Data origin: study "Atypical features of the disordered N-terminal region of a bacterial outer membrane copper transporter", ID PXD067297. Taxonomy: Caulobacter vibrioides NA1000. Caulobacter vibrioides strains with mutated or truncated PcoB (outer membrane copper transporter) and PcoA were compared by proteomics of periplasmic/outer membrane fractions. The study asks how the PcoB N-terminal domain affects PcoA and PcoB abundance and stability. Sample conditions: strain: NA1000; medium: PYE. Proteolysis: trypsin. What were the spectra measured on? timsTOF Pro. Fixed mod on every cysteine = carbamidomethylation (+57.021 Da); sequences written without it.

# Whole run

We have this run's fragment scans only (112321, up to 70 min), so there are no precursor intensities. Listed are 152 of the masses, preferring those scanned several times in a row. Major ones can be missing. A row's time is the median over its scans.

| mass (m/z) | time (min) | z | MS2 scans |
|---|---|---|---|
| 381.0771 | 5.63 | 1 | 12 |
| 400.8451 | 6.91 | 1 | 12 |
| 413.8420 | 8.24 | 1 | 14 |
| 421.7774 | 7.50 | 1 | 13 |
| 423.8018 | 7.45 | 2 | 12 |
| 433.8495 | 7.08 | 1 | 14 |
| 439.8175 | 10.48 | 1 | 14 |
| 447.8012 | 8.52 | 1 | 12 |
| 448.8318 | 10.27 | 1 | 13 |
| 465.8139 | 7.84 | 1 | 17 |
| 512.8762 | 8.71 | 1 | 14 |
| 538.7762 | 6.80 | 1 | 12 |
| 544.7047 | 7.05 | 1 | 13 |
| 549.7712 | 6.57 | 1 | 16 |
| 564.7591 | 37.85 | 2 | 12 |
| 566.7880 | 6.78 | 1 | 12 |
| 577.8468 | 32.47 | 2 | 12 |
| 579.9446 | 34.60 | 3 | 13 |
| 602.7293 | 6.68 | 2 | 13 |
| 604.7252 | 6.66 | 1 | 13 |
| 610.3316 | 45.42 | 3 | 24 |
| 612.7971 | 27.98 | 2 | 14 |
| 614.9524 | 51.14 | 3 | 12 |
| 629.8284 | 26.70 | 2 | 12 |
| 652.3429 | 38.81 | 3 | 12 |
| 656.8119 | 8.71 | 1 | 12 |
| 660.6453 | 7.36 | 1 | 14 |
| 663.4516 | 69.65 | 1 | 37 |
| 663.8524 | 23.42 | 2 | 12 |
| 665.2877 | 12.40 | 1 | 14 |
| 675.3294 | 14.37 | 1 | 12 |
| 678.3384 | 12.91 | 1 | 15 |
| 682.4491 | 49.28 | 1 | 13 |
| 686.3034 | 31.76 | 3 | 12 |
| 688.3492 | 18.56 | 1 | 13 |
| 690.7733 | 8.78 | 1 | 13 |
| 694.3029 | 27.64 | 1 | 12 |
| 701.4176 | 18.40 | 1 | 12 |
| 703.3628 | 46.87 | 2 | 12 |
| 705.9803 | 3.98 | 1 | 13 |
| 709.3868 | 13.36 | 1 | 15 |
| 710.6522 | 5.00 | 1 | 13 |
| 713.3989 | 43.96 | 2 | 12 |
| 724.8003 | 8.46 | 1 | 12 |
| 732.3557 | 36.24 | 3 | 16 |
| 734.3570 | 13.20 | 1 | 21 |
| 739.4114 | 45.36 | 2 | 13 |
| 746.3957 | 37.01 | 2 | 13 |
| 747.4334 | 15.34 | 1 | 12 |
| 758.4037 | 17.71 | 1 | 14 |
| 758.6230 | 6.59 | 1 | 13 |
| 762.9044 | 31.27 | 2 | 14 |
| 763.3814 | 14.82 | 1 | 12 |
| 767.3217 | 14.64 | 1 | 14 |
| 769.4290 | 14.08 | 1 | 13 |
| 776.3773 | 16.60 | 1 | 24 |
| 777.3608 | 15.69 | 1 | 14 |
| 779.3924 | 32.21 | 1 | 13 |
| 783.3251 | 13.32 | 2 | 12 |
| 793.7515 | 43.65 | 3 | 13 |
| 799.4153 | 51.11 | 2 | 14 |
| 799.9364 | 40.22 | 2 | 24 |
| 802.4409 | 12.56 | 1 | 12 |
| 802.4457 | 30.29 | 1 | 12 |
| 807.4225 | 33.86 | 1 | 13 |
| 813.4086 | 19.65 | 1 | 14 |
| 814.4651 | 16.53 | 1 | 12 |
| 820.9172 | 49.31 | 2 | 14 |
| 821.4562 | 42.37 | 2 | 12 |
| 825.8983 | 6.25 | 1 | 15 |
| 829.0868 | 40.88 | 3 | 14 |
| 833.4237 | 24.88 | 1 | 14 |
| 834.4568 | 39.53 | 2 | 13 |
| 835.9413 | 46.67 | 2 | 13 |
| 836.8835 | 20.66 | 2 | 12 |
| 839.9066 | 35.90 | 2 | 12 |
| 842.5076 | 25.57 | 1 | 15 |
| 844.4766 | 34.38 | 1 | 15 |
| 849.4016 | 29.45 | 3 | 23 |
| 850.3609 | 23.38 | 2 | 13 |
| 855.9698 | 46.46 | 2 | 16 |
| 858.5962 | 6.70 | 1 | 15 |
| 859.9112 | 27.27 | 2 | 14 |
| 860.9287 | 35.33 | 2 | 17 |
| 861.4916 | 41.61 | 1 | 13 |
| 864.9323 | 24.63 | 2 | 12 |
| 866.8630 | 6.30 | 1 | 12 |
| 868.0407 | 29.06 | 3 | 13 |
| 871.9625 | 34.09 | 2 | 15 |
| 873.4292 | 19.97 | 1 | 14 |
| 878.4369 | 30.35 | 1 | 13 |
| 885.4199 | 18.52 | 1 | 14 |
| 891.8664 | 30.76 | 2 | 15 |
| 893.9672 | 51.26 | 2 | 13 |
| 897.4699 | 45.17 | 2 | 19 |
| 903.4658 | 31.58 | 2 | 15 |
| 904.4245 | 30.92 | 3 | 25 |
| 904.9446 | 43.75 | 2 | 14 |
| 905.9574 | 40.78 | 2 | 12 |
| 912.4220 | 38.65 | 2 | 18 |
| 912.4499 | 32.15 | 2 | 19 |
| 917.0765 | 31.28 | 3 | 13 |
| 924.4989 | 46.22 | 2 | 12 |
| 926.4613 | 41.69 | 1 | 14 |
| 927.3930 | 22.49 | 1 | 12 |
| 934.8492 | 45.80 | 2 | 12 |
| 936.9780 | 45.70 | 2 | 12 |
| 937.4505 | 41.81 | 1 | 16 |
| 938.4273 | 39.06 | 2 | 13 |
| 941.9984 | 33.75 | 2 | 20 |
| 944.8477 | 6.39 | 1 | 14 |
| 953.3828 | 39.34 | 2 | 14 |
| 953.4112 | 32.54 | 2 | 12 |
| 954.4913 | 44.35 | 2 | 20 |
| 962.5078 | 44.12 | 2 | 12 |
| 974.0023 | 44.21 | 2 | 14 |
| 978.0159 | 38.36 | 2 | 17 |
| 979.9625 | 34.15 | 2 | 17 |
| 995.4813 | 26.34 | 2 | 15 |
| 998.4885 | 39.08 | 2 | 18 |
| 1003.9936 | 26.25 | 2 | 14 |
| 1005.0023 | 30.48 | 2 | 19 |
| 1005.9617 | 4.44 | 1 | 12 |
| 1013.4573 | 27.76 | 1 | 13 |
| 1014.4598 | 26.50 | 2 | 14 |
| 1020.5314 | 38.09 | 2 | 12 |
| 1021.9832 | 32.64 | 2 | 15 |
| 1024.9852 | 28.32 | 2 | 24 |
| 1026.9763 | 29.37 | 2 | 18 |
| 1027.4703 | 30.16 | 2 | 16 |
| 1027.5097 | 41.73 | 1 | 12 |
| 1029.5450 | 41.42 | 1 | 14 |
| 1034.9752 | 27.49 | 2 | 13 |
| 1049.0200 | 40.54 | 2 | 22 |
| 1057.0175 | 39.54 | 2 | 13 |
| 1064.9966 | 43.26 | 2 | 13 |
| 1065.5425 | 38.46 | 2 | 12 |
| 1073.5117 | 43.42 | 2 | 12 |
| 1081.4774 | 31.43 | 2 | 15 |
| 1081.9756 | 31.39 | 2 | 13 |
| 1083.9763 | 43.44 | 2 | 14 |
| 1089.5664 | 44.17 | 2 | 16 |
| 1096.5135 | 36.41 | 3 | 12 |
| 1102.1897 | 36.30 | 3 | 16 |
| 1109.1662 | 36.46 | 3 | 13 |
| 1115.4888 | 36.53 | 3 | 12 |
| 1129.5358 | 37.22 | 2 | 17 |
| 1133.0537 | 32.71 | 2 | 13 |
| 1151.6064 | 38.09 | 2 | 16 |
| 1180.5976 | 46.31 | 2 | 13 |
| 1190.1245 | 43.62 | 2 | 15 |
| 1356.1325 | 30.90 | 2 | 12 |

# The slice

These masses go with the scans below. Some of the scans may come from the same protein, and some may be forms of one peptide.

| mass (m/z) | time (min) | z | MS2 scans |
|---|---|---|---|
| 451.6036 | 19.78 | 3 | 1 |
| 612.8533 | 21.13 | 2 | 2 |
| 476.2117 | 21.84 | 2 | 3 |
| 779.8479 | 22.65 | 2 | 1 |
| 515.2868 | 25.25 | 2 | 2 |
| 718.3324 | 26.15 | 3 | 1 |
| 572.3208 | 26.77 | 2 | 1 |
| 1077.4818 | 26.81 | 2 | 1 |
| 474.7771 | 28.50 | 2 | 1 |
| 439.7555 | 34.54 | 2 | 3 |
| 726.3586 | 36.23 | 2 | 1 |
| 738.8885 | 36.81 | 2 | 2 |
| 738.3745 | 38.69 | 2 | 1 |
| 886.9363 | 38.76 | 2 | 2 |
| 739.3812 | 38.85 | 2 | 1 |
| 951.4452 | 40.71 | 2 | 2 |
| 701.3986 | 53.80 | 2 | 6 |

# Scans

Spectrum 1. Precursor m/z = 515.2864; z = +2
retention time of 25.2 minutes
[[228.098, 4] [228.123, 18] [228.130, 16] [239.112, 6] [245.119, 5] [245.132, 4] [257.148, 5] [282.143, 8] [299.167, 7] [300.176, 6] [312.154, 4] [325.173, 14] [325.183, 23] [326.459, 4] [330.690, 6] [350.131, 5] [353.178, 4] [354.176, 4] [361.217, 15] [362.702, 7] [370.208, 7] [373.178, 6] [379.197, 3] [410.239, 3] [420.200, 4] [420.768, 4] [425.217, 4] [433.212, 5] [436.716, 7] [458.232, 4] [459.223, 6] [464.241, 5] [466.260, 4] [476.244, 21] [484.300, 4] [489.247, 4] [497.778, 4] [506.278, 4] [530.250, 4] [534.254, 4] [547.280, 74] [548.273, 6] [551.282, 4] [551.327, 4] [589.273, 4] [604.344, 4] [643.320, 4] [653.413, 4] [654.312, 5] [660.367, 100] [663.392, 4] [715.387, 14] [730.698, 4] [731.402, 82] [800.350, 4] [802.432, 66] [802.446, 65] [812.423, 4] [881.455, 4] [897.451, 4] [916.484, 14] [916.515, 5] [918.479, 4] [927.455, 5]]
Assignments: y3 +VSR at 361.217, y4 +D at 476.244, y5 +A at 547.280, y6 +L at 660.367, y6 2+ at 330.690, y7 +A at 731.402, y8 +A at 802.446, y9 +N at 916.484, b2 +LN at 228.130, b3 +A at 299.167, b4 +A at 370.208, y4-H2O at 458.232, y4-NH3 at 459.223, y5-NH3 at 530.250, b3-NH3 at 282.143, b4-NH3 at 353.178, b5-NH3 at 466.260, prec-H2O 2+ at 506.278
Top candidate: LNAALADVSR
Estimated confidence: secure, 99%
Source protein: tRNA modification GTPase MnmE (mnmE, B8GW34)

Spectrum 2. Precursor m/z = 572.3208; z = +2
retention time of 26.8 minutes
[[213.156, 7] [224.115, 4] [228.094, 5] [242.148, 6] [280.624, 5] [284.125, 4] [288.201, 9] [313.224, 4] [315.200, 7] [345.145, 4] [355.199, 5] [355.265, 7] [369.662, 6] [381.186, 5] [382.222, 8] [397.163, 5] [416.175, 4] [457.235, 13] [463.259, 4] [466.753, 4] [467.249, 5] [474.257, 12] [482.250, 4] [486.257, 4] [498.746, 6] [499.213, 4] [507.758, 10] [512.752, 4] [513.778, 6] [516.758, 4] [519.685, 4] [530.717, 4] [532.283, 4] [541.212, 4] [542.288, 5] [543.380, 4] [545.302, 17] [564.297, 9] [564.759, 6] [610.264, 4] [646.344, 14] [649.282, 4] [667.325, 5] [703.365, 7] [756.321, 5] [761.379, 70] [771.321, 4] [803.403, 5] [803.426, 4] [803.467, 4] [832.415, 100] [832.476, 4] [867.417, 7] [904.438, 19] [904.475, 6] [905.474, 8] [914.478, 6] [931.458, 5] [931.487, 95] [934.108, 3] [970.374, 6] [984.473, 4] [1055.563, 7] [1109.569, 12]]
Assignments: y5 at 545.302, y6 +T at 646.344, y7 +D at 761.379, y7 2+ at 381.186, y8 +A at 832.415, y9 +V at 931.487, b2 +VL at 213.156, y4-NH3 at 457.235, y10-H2O 2+ at 513.778, int AGI at 242.148
Top candidate: VLVADTAGIRE
Estimated confidence: secure, 99%
Source protein: tRNA modification GTPase MnmE (mnmE, B8GW34)

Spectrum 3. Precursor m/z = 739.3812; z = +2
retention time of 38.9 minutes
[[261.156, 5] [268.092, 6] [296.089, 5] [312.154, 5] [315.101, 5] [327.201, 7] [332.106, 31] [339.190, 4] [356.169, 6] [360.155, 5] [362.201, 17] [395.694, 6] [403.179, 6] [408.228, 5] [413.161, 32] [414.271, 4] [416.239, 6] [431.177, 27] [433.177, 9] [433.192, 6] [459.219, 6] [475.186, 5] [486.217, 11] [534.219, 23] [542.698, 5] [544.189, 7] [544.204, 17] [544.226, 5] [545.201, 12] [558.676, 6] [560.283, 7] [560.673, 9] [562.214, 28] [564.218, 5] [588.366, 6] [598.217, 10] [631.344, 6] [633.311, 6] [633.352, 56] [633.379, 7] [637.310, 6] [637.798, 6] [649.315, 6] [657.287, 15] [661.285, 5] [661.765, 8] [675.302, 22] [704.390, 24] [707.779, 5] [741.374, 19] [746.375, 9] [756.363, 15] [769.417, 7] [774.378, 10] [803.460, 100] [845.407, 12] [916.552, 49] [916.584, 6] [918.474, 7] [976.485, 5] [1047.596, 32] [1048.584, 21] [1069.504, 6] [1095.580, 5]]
Assignments: y2 +NK at 261.156, y3 +T at 362.201, y6 +GTL at 633.352, y7 +A at 704.390, y8 +V at 803.460, y9 +I at 916.552, y10 +M at 1047.596, y12 2+ +DV at 631.344, b3 +Q(deam)SD at 332.106, b4 +V at 431.177, b5 +M at 562.214, b6 +I at 675.302, b7 +V at 774.378, b8 +A at 845.407, b4-H2O at 413.161, b5-H2O at 544.204, b5-NH3 at 545.201, b6-H2O at 657.287, b7-H2O at 756.363, a4 at 403.179, a5 at 534.219, a7 at 746.375, int SDVM at 433.177
Top candidate: Q(deam)SDVMIVAGTLTNK
Estimated confidence: secure, 98%
Source protein: NADH-quinone oxidoreductase subunit B (nuoB, B8GWV5)

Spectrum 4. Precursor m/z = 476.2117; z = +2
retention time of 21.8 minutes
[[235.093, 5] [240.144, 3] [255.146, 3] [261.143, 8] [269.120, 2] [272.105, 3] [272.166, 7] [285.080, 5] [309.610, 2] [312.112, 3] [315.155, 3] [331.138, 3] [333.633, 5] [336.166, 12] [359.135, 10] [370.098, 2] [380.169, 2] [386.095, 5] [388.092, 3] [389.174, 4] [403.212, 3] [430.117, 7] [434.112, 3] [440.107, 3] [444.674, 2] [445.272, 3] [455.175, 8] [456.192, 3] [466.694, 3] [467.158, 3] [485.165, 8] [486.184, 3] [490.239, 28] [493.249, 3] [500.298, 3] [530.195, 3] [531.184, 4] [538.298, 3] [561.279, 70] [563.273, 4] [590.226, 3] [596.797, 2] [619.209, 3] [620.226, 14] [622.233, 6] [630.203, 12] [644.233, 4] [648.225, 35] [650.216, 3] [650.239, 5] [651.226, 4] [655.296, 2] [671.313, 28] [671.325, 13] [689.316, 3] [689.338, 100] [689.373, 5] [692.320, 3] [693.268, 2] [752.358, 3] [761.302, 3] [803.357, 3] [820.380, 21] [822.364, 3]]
Assignments: y2 +PR at 272.166, y3 +M at 403.212, y4 +S at 490.239, y5 +A at 561.279, y6 +Q at 689.338, y7 +M at 820.380, y2-NH3 at 255.146, y6-H2O at 671.325, y6-H2O 2+ at 336.166, y7-NH3 at 803.357, a2 at 235.093
Top candidate: MMQASMPR
Estimated confidence: secure, 99%
Source protein: NADH-quinone oxidoreductase subunit B (nuoB, B8GWV5)

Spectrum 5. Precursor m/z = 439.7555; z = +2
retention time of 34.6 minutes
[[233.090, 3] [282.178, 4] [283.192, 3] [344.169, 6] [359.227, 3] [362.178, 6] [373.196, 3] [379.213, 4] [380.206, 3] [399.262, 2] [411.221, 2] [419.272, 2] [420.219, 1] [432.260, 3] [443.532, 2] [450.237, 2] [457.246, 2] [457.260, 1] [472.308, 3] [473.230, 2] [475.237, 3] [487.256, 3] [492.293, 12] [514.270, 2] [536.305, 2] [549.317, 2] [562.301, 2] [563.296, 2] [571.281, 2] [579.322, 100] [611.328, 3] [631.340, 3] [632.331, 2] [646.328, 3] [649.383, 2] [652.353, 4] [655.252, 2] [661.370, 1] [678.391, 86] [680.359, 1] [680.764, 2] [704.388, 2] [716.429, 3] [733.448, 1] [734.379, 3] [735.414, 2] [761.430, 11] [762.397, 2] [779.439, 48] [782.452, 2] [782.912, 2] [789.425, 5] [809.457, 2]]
Assignments: y3 +FGR at 379.213, y4 +I at 492.293, y5 +S at 579.322, y6 +V at 678.391, y7 +T at 779.439, b7 at 704.388, y3-NH3 at 362.178, y5-NH3 at 562.301, y6-NH3 at 661.370, y7-H2O at 761.430, b3-H2O at 282.178
Top candidate: VTVSIFGR
Estimated confidence: secure, 99%
Source protein: Transcription termination/antitermination protein NusG (nusG, A0A0H3CCY8)

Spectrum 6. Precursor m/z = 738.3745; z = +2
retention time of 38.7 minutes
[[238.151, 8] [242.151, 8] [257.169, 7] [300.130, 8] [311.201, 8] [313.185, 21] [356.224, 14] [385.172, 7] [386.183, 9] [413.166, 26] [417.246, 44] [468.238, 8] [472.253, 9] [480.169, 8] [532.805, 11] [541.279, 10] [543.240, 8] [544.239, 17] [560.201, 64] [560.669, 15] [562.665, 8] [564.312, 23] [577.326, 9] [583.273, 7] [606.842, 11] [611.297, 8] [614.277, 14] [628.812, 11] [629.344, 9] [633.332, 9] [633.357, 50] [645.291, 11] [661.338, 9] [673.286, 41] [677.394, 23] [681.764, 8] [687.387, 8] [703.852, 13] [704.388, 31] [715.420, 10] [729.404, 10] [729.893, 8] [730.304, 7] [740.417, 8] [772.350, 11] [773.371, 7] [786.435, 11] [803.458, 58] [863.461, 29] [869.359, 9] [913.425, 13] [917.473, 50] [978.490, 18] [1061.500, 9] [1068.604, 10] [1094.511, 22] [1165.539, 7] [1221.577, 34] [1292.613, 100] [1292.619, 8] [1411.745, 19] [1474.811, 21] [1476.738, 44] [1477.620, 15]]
Against scan 3, this peptide measures about 2.01 Da lighter. Recurring here: scan 3's y6, y7 and y8. Moved by the same mass: scan 3's b5 to 560.201, b6 to 673.286, b7 to 772.350.
Assignments: y6 at 633.357, y7 +A at 704.388, y8 +V at 803.458, b4 at 413.166, b5 +M(ox) at 560.201, b6 +I at 673.286, b7 +V at 772.350, y8-NH3 at 786.435, a4 at 385.172, a6 at 645.291
Top candidate: (pyro)-QSDVM(ox)IVAGTLTNK
Estimated confidence: probable, 90%
Source protein: NADH-quinone oxidoreductase subunit B (nuoB, B8GWV5)

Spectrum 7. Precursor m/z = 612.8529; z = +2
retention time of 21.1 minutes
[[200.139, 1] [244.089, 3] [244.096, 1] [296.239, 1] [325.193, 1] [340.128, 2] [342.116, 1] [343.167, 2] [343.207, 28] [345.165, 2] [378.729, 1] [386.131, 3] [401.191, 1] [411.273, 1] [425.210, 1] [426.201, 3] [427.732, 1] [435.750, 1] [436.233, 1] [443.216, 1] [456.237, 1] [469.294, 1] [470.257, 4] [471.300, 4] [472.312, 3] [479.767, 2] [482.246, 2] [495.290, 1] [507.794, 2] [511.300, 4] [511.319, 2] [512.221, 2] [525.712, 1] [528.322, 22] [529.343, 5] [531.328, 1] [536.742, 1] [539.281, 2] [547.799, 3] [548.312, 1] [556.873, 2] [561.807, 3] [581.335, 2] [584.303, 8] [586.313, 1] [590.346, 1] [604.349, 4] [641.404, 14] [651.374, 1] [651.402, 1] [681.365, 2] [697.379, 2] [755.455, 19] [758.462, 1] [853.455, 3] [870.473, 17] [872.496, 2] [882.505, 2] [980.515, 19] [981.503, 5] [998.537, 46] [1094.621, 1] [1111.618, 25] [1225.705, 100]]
Assignments: y3 +PAR at 343.207, y4 +K at 471.300, y5 +G at 528.322, y6 +L at 641.404, y7 +N at 755.455, y8 +D at 870.473, y8 2+ at 435.750, y9 +Q at 998.537, y10 +L at 1111.618, b4 at 470.257, b5 +N at 584.303, b6 +L at 697.379, b8 +GK at 882.505, y5-NH3 at 511.300, y8-NH3 at 853.455, y9-H2O at 980.515, y9-NH3 at 981.503, y10-NH3 2+ at 547.799, prec-NH3 2+ at 604.349, int QD at 244.089
Top candidate: LLQDNLGKPAR
Estimated confidence: secure, 99%
Source protein: Lipoprotein (CCNA_02379, A0A0H3CBX8)

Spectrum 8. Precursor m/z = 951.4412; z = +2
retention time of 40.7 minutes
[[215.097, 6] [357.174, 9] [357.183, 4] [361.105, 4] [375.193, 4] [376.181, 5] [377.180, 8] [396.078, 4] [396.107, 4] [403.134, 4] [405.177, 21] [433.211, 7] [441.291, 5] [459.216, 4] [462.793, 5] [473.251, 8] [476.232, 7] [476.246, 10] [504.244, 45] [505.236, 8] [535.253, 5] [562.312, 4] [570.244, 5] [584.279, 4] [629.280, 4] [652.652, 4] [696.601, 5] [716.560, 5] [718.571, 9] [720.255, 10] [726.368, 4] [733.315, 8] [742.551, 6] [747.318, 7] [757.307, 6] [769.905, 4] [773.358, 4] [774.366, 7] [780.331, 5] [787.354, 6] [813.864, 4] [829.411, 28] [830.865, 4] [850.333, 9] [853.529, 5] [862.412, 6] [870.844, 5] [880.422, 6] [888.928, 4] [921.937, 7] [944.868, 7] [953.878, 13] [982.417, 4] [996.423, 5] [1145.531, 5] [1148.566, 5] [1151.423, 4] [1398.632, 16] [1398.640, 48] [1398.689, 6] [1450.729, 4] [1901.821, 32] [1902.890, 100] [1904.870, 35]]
Assignments: y3 +AER at 375.193, y7 at 829.411, y12 at 1398.640, y13 2+ +F at 773.358, y14 2+ +D at 830.865, y15 2+ +V at 880.422, b4 at 357.174, b5 +F at 504.244, y3-H2O at 357.183, a5 at 476.246, int AVDF at 433.211, int PDEDL at 570.244
Top candidate: AAVDFPDEDLPEEVAER
Estimated confidence: uncertain, 50%
Source protein: tRNA modification GTPase MnmE (mnmE, B8GW34), if the peptide is right

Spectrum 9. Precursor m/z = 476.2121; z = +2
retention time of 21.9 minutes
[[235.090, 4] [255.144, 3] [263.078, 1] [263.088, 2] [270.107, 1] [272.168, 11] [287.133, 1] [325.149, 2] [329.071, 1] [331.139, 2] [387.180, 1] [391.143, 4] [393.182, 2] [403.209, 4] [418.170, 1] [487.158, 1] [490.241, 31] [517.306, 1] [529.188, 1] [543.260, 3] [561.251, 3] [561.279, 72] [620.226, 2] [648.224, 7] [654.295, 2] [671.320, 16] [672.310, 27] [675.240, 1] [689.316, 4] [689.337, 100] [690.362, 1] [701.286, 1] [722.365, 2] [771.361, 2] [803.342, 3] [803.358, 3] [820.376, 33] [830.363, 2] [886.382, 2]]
Same precursor as scan 4 and at about the same time. The peaks in common include that scan's y2, y3, y4, y5, y6 and y7.
Assignments: y2 +PR at 272.168, y3 +M at 403.209, y4 +S at 490.241, y5 +A at 561.279, y6 +Q at 689.337, y7 +M at 820.376, b2 +MM at 263.088, b3 +Q at 391.143, y2-NH3 at 255.144, y6-H2O at 671.320, y6-NH3 at 672.310, y7-NH3 at 803.358, a2 at 235.090, int QAS at 287.133, int MQA at 331.139, int MQAS at 418.170
Top candidate: MMQASMPR
Estimated confidence: secure, 99%
Source protein: NADH-quinone oxidoreductase subunit B (nuoB, B8GWV5)

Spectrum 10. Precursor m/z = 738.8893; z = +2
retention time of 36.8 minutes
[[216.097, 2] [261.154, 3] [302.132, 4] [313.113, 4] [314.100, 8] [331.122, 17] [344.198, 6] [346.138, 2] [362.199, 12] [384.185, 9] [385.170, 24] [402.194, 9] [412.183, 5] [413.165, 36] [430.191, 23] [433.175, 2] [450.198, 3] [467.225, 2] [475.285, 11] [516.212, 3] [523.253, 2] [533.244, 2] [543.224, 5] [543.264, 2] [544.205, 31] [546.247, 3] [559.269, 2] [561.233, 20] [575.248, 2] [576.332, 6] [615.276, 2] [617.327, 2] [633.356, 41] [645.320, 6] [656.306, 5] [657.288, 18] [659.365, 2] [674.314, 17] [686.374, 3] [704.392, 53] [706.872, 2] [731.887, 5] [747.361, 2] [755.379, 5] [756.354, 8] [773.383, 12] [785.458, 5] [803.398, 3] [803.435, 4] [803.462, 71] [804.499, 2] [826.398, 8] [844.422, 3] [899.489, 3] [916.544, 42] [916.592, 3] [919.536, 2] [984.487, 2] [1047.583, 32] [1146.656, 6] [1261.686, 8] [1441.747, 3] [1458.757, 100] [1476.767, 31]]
Against scan 3, the neutral mass is about 0.98 Da lighter. Recurring here: scan 3's y2, y3, y6, y7, y8, y9 and y10. Moved by the same mass: that scan's b3 to 331.122, b4 to 430.191, b5 to 561.233, b6 to 674.314, b7 to 773.383.
Assignments: y2 +NK at 261.154, y3 +T at 362.199, y4 +L at 475.285, y5 +T at 576.332, y6 +G at 633.356, y7 +A at 704.392, y8 +V at 803.462, y9 +I at 916.544, y10 +M at 1047.583, y11 +V at 1146.656, y12 +D at 1261.686, b2 +QS at 216.097, b3 +D at 331.122, b4 +V at 430.191, b5 +M at 561.233, b6 +I at 674.314, b7 +V at 773.383, b8 +A at 844.422, y7-H2O at 686.374, y8-H2O at 785.458, b3-H2O at 313.113, b3-NH3 at 314.100, b4-H2O at 412.183, b4-NH3 at 413.165, b5-H2O at 543.224, b5-NH3 at 544.205, b6-H2O at 656.306, b6-NH3 at 657.288, b7-H2O at 755.379, b7-NH3 at 756.354, b10-H2O at 984.487, a4 at 402.194, prec at 1476.767, int SDV at 302.132, int VMI at 344.198, int SDVM at 433.175
Top candidate: QSDVMIVAGTLTNK
Estimated confidence: secure, 99%
Source protein: NADH-quinone oxidoreductase subunit B (nuoB, B8GWV5)

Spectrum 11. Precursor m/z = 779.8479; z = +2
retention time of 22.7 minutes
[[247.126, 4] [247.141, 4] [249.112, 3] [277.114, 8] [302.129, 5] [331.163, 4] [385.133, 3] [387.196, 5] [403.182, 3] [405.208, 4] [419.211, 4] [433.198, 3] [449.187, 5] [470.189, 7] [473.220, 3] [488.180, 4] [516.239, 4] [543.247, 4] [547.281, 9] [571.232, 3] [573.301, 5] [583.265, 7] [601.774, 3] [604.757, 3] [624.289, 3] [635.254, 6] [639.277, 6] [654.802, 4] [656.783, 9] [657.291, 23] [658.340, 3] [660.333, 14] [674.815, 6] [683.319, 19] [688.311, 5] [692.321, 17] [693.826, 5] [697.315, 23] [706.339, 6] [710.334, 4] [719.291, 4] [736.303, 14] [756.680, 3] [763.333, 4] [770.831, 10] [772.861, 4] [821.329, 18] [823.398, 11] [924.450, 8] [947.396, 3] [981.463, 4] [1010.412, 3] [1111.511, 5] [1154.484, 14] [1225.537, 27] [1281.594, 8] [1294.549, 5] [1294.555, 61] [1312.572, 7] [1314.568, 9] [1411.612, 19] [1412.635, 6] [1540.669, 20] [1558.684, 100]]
Assignments: y2 +VE at 247.126, y4 +DS at 449.187, y6 +GE at 635.254, y7 +T at 736.303, y11 at 1154.484, b2 +FE at 277.114, b3 +K at 405.208, b5 +PA at 573.301, b6 +S at 660.333, b7 +Y at 823.398, b8 +T at 924.450, b9 +G at 981.463, b11 +ED at 1225.537, b12 +S at 1312.572, b12 2+ at 656.783, b13 +V at 1411.612, b3-H2O at 387.196, b11-NH3 2+ at 604.757, b12-H2O at 1294.555, b13-H2O 2+ at 697.315, prec-H2O 2+ at 770.831, prec at 1558.684
Top candidate: FEKPASYTGEDSVE
Estimated confidence: secure, 99%
Source protein: tRNA modification GTPase MnmE (mnmE, B8GW34)

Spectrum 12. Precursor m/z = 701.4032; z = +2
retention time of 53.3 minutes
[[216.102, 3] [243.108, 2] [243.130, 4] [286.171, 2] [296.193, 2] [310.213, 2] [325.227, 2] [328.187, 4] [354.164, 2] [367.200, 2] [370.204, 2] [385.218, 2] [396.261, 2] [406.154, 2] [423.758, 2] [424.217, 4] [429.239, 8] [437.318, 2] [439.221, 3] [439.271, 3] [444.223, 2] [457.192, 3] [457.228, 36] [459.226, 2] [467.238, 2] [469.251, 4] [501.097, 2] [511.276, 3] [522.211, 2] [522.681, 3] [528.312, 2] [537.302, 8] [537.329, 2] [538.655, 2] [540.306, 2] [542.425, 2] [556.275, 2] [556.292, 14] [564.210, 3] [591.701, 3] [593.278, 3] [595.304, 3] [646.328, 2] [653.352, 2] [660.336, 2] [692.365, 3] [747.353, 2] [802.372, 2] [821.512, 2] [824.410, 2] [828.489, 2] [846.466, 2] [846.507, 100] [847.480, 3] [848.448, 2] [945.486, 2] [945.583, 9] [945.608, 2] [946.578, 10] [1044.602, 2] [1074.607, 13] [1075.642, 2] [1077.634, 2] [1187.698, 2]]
Assignments: y3 +GYK at 367.200, y4 +G at 424.217, y5 +L at 537.302, y8 +PLV at 846.507, y8 2+ at 423.758, y9 +V at 945.583, y10 +E at 1074.607, y11 +I at 1187.698, b3 +DVI at 328.187, b4 +E at 457.228, b5 +V at 556.292, b6 +P at 653.352, b4-H2O at 439.221, b8-H2O at 847.480, int VPL at 310.213, y9 M+1 at 946.578
Top candidate: DVIEVPLVLGGYK
Estimated confidence: secure, 99%
Source protein: tRNA modification GTPase MnmE (mnmE, B8GW34)

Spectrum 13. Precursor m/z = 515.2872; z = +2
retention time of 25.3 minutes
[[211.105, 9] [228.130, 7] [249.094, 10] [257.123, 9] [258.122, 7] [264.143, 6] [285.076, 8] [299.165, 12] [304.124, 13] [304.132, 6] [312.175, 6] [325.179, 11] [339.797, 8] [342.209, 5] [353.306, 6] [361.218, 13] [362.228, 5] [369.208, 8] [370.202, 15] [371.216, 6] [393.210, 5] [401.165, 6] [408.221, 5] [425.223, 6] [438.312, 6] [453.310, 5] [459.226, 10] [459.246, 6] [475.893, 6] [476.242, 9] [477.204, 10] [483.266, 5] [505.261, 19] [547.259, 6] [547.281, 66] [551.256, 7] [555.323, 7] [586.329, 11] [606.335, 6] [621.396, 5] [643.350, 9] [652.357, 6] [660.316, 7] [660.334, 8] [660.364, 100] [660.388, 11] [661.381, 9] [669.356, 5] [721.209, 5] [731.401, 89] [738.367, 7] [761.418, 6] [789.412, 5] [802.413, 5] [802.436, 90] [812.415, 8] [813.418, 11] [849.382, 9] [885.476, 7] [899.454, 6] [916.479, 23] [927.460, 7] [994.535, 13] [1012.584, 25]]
Same precursor as scan 1 and at about the same time. Recurring here: scan 1's b4, y3, y4, y5, y6, y7, y8 and y9.
Assignments: y3 +VSR at 361.218, y4 +D at 476.242, y5 +A at 547.281, y6 +L at 660.364, y7 +A at 731.401, y8 +A at 802.436, y9 +N at 916.479, b2 +LN at 228.130, b3 +A at 299.165, b4 +A at 370.202, b7 +LAD at 669.356, y8-NH3 2+ at 393.210, y9-NH3 at 899.454, b2-NH3 at 211.105, a4 at 342.209, int NAA at 257.123
Top candidate: LNAALADVSR
Estimated confidence: secure, 99%
Source protein: tRNA modification GTPase MnmE (mnmE, B8GW34)

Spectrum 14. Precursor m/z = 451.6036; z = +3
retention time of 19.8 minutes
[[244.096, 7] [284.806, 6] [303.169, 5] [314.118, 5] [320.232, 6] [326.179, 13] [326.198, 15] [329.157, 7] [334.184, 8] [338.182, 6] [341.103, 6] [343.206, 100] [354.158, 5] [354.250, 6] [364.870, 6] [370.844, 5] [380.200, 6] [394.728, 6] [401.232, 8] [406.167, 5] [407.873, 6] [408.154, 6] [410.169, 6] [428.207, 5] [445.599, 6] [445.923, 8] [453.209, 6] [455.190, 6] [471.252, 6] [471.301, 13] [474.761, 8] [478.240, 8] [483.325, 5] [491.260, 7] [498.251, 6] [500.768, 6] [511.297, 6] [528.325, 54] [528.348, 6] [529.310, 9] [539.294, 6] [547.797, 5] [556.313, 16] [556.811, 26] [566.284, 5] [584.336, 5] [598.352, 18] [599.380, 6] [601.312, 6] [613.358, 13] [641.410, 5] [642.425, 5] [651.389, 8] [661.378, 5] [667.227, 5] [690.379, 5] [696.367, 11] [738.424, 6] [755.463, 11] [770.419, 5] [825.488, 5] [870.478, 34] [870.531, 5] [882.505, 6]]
Relative to scan 7, the neutral mass is about 128.10 Da heavier. Recurring here: scan 7's y3, y4, y5, y6, y7 and y8. Shifted by that mass: scan 7's b4 to 598.352 (b5 here), b6 to 825.488 (b7 here).
Assignments: y3 +PAR at 343.206, y4 +K at 471.301, y5 +G at 528.325, y6 +L at 641.410, y7 +N at 755.463, y8 +D at 870.478, y10 2+ +LQ at 556.313, b4 at 483.325, b5 +D at 598.352, b7 +NL at 825.488, b8 +G at 882.505, y3-NH3 at 326.179, y5-NH3 at 511.297, y7-NH3 at 738.424, y9-NH3 2+ at 491.260, y10-NH3 2+ at 547.797, prec-H2O 3+ at 445.599, prec-NH3 3+ at 445.923
Top candidate: KLLQDNLGKPAR
Estimated confidence: secure, 99%
Source protein: Lipoprotein (CCNA_02379, A0A0H3CBX8)

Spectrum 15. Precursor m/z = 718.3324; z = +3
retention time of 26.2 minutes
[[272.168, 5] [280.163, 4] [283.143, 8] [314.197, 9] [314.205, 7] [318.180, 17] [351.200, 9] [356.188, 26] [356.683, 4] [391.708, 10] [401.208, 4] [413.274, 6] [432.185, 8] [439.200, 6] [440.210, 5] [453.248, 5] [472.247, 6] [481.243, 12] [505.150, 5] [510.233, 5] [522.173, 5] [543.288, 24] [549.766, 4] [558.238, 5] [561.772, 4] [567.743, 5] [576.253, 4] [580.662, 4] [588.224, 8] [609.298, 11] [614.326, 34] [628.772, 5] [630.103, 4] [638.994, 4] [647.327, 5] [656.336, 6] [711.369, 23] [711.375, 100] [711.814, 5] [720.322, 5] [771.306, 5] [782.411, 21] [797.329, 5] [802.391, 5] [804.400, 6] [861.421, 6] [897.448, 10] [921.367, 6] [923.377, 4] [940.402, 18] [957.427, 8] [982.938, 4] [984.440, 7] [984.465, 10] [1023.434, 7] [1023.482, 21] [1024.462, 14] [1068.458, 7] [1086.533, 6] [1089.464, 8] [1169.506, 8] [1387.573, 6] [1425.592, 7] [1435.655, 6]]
Assignments: y2 +PR at 272.168, y3 +E at 401.208, y4 +A at 472.247, y5 +A at 543.288, y6 +A at 614.326, y7 +P at 711.375, y7 2+ at 356.188, y8 +A at 782.411, y8 2+ at 391.708, y9 +D at 897.448, y10 +S at 984.465, b3 +AVF at 318.180, b4 +Y at 481.243, b5 +Q at 609.298, b8 +DDT at 940.402, b9 +Q at 1068.458, b10 +T at 1169.506, y9-H2O 2+ at 440.210, y18-H2O 2+ at 982.938, b8-NH3 at 923.377, b13-NH3 at 1425.592, a4 at 453.248
Top candidate: AVFYQDDTQTSDAPAAAEPR
Estimated confidence: secure, 99%
Source protein: OstA-like protein (CCNA_03715, A0A0H3CDU2)

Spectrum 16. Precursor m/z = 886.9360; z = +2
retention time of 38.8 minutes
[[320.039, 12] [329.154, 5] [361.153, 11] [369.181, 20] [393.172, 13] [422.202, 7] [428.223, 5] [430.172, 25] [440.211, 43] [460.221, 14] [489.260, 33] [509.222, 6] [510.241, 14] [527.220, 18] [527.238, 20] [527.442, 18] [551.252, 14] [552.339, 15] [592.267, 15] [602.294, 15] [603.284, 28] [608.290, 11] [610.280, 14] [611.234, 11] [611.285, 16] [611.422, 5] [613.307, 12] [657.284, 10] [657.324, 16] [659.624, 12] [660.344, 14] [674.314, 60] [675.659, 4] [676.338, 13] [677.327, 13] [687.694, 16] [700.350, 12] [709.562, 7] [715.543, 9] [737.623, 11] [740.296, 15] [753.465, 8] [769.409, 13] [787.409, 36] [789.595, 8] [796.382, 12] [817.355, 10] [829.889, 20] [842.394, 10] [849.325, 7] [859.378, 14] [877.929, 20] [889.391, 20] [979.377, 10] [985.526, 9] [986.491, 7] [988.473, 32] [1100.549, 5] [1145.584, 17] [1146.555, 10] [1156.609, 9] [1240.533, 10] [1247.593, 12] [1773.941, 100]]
Assignments: y6 at 603.284, y7 +A at 674.314, y8 +I at 787.409, y10 +VV at 985.526, y11 +C at 1145.584, b4 at 369.181, b5 +A at 440.211, b6 +S at 527.238, y3-NH3 at 329.154, y7-NH3 at 657.284, y8-H2O at 769.409, b5-H2O at 422.202, b7-H2O at 610.280, prec-H2O 2+ at 877.929, int TCV at 361.153, int TCVV at 460.221
Top candidate: (pyro)-QIGSASTCVVIADAANGR
Estimated confidence: probable, 90%
Source protein: Lipoprotein (CCNA_02379, A0A0H3CBX8)

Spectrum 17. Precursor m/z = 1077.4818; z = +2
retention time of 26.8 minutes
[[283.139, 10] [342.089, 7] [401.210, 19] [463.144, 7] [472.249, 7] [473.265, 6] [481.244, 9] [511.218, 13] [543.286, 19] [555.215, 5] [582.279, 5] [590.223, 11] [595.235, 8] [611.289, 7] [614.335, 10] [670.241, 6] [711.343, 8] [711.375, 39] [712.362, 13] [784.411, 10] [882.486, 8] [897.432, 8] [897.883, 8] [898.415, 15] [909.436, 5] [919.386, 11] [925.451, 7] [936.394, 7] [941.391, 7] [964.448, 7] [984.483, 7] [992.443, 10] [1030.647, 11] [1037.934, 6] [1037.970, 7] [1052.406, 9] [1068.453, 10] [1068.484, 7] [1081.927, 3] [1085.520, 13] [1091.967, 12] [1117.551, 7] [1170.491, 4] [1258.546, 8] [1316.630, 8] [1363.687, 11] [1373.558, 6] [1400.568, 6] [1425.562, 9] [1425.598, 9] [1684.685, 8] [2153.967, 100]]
Against scan 15, this peptide measures about 0.97 Da heavier. Recurring here: scan 15's b4, y3, y4, y5, y6, y7, y9 and y10. Moved by the same mass: scan 15's b8 to 941.391, b10 to 1170.491.
Assignments: y3 +EPR at 401.210, y4 +A at 472.249, y5 +A at 543.286, y6 +A at 614.335, y7 +P at 711.375, y9 +DA at 897.432, y10 +S at 984.483, y11 +T at 1085.520, y18 2+ at 992.443, b4 at 481.244, b8 at 941.391, b10 +QT at 1170.491, b9-NH3 at 1052.406, b13-H2O at 1425.598, prec-H2O 2+ at 1068.484, prec at 2153.967
Top candidate: AVFYQ(deam)DDTQTSDAPAAAEPR
Estimated confidence: favoured, 80%
Runners-up: AVFYQDDTQ(deam)TSDAPAAAEPR, outside chance, 15%
The doubt is over which residue is modified.
Source protein: OstA-like protein (CCNA_03715, A0A0H3CDU2)

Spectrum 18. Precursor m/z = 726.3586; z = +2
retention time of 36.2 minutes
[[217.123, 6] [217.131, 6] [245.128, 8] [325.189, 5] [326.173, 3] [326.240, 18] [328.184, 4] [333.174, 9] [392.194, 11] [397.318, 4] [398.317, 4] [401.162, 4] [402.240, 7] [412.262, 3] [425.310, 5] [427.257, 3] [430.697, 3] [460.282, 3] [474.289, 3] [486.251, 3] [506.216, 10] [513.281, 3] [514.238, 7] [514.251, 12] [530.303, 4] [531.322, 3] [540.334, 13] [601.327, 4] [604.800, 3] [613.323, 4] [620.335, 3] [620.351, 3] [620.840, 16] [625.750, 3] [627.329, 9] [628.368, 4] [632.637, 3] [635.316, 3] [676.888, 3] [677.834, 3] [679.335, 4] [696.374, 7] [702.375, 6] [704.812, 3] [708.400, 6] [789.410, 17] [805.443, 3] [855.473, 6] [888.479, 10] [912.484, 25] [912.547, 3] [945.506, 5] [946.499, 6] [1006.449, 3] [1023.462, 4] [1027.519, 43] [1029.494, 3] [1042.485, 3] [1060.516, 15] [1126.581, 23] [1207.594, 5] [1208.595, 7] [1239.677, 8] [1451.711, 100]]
Assignments: y3 +ADK at 333.174, y6 +QQL at 702.375, y7 +S at 789.410, y8 +V at 888.479, y9 +G at 945.506, y10 +D at 1060.516, y11 +F at 1207.594, y12 2+ +F at 677.834, b2 +PF at 245.128, b3 +F at 392.194, b9 at 1006.449, a2 at 217.131, prec at 1451.711, y11 M+1 at 1208.595
Top candidate: PFFDGVSQQLADK
Estimated confidence: secure, 99%
Source protein: NADH-quinone oxidoreductase subunit B (nuoB, B8GWV5)

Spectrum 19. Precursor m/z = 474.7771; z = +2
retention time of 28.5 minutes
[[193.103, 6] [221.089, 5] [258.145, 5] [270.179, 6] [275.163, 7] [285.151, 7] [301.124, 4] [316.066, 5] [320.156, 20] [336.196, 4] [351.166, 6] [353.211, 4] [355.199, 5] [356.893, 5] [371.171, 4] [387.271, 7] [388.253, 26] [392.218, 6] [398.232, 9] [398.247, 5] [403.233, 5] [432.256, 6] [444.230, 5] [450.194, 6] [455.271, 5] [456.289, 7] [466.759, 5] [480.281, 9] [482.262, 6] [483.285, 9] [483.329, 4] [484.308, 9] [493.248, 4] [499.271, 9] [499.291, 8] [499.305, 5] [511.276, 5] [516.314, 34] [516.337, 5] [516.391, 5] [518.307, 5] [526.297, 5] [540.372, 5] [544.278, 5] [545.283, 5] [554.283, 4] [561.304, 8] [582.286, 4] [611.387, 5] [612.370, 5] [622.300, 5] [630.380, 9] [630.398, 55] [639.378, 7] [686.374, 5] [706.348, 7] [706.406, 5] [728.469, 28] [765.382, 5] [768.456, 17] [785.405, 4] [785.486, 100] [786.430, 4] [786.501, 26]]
Assignments: y3 +LQK at 388.253, y4 +Q at 516.314, y6 +VL at 728.469, y7 +G at 785.486, b2 +YG at 221.089, b3 +V at 320.156, b5 +LQ at 561.304, y2-NH3 at 258.145, y4-NH3 at 499.291, y5-NH3 at 612.370, y7-NH3 at 768.456, b5-NH3 at 544.278, b7-NH3 at 785.405, int GVL at 270.179
Top candidate: YGVLQLQK
Estimated confidence: probable, 95%
Source protein: NADH-quinone oxidoreductase subunit B (nuoB, B8GWV5)

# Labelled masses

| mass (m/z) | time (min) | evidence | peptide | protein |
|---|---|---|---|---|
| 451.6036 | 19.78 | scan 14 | KLLQDNLGKPAR | Lipoprotein (A0A0H3CBX8) |
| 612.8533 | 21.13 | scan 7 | LLQDNLGKPAR | Lipoprotein (A0A0H3CBX8) |
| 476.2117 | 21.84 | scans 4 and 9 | MMQASMPR | nuoB |
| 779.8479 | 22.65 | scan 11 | FEKPASYTGEDSVE | mnmE |
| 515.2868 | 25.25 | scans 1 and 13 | LNAALADVSR | mnmE |
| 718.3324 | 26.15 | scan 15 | AVFYQDDTQTSDAPAAAEPR | OstA-like protein (A0A0H3CDU2) |
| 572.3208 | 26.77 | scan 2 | VLVADTAGIRE | mnmE |
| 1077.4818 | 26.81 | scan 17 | AVFYQ(deam)DDTQTSDAPAAAEPR (site uncertain) | OstA-like protein (A0A0H3CDU2) |
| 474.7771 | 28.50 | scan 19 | YGVLQLQK | nuoB |
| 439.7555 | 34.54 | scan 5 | VTVSIFGR | nusG |
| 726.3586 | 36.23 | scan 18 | PFFDGVSQQLADK | nuoB |
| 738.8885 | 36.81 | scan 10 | QSDVMIVAGTLTNK | nuoB |
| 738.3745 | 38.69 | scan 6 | (pyro)-QSDVM(ox)IVAGTLTNK | nuoB |
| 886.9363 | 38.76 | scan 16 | (pyro)-QIGSASTCVVIADAANGR | Lipoprotein (A0A0H3CBX8) |
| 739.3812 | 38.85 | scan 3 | Q(deam)SDVMIVAGTLTNK | nuoB |
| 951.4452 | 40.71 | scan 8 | AAVDFPDEDLPEEVAER (uncertain) | mnmE, if the peptide is right |
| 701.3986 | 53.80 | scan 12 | DVIEVPLVLGGYK | mnmE |

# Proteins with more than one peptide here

- Scans 1, 2, 11, 12 and 13: 4 peptides of tRNA modification GTPase MnmE (mnmE, B8GW34). These scans cover residues 64-77, 196-205 and 249-272 of its 446 residues. Scan 8 may belong here too.
- Scans 3, 4, 6, 9, 10, 18 and 19: 4 peptides of NADH-quinone oxidoreductase subunit B (nuoB, B8GWV5). These scans cover residues 39-51, 84-91, 107-120 and 183-190 of its 200 residues.
- Scans 7, 14 and 16: 3 peptides of Lipoprotein (CCNA_02379, A0A0H3CBX8). These scans cover residues 42-59 and 86-97 of its 159 residues.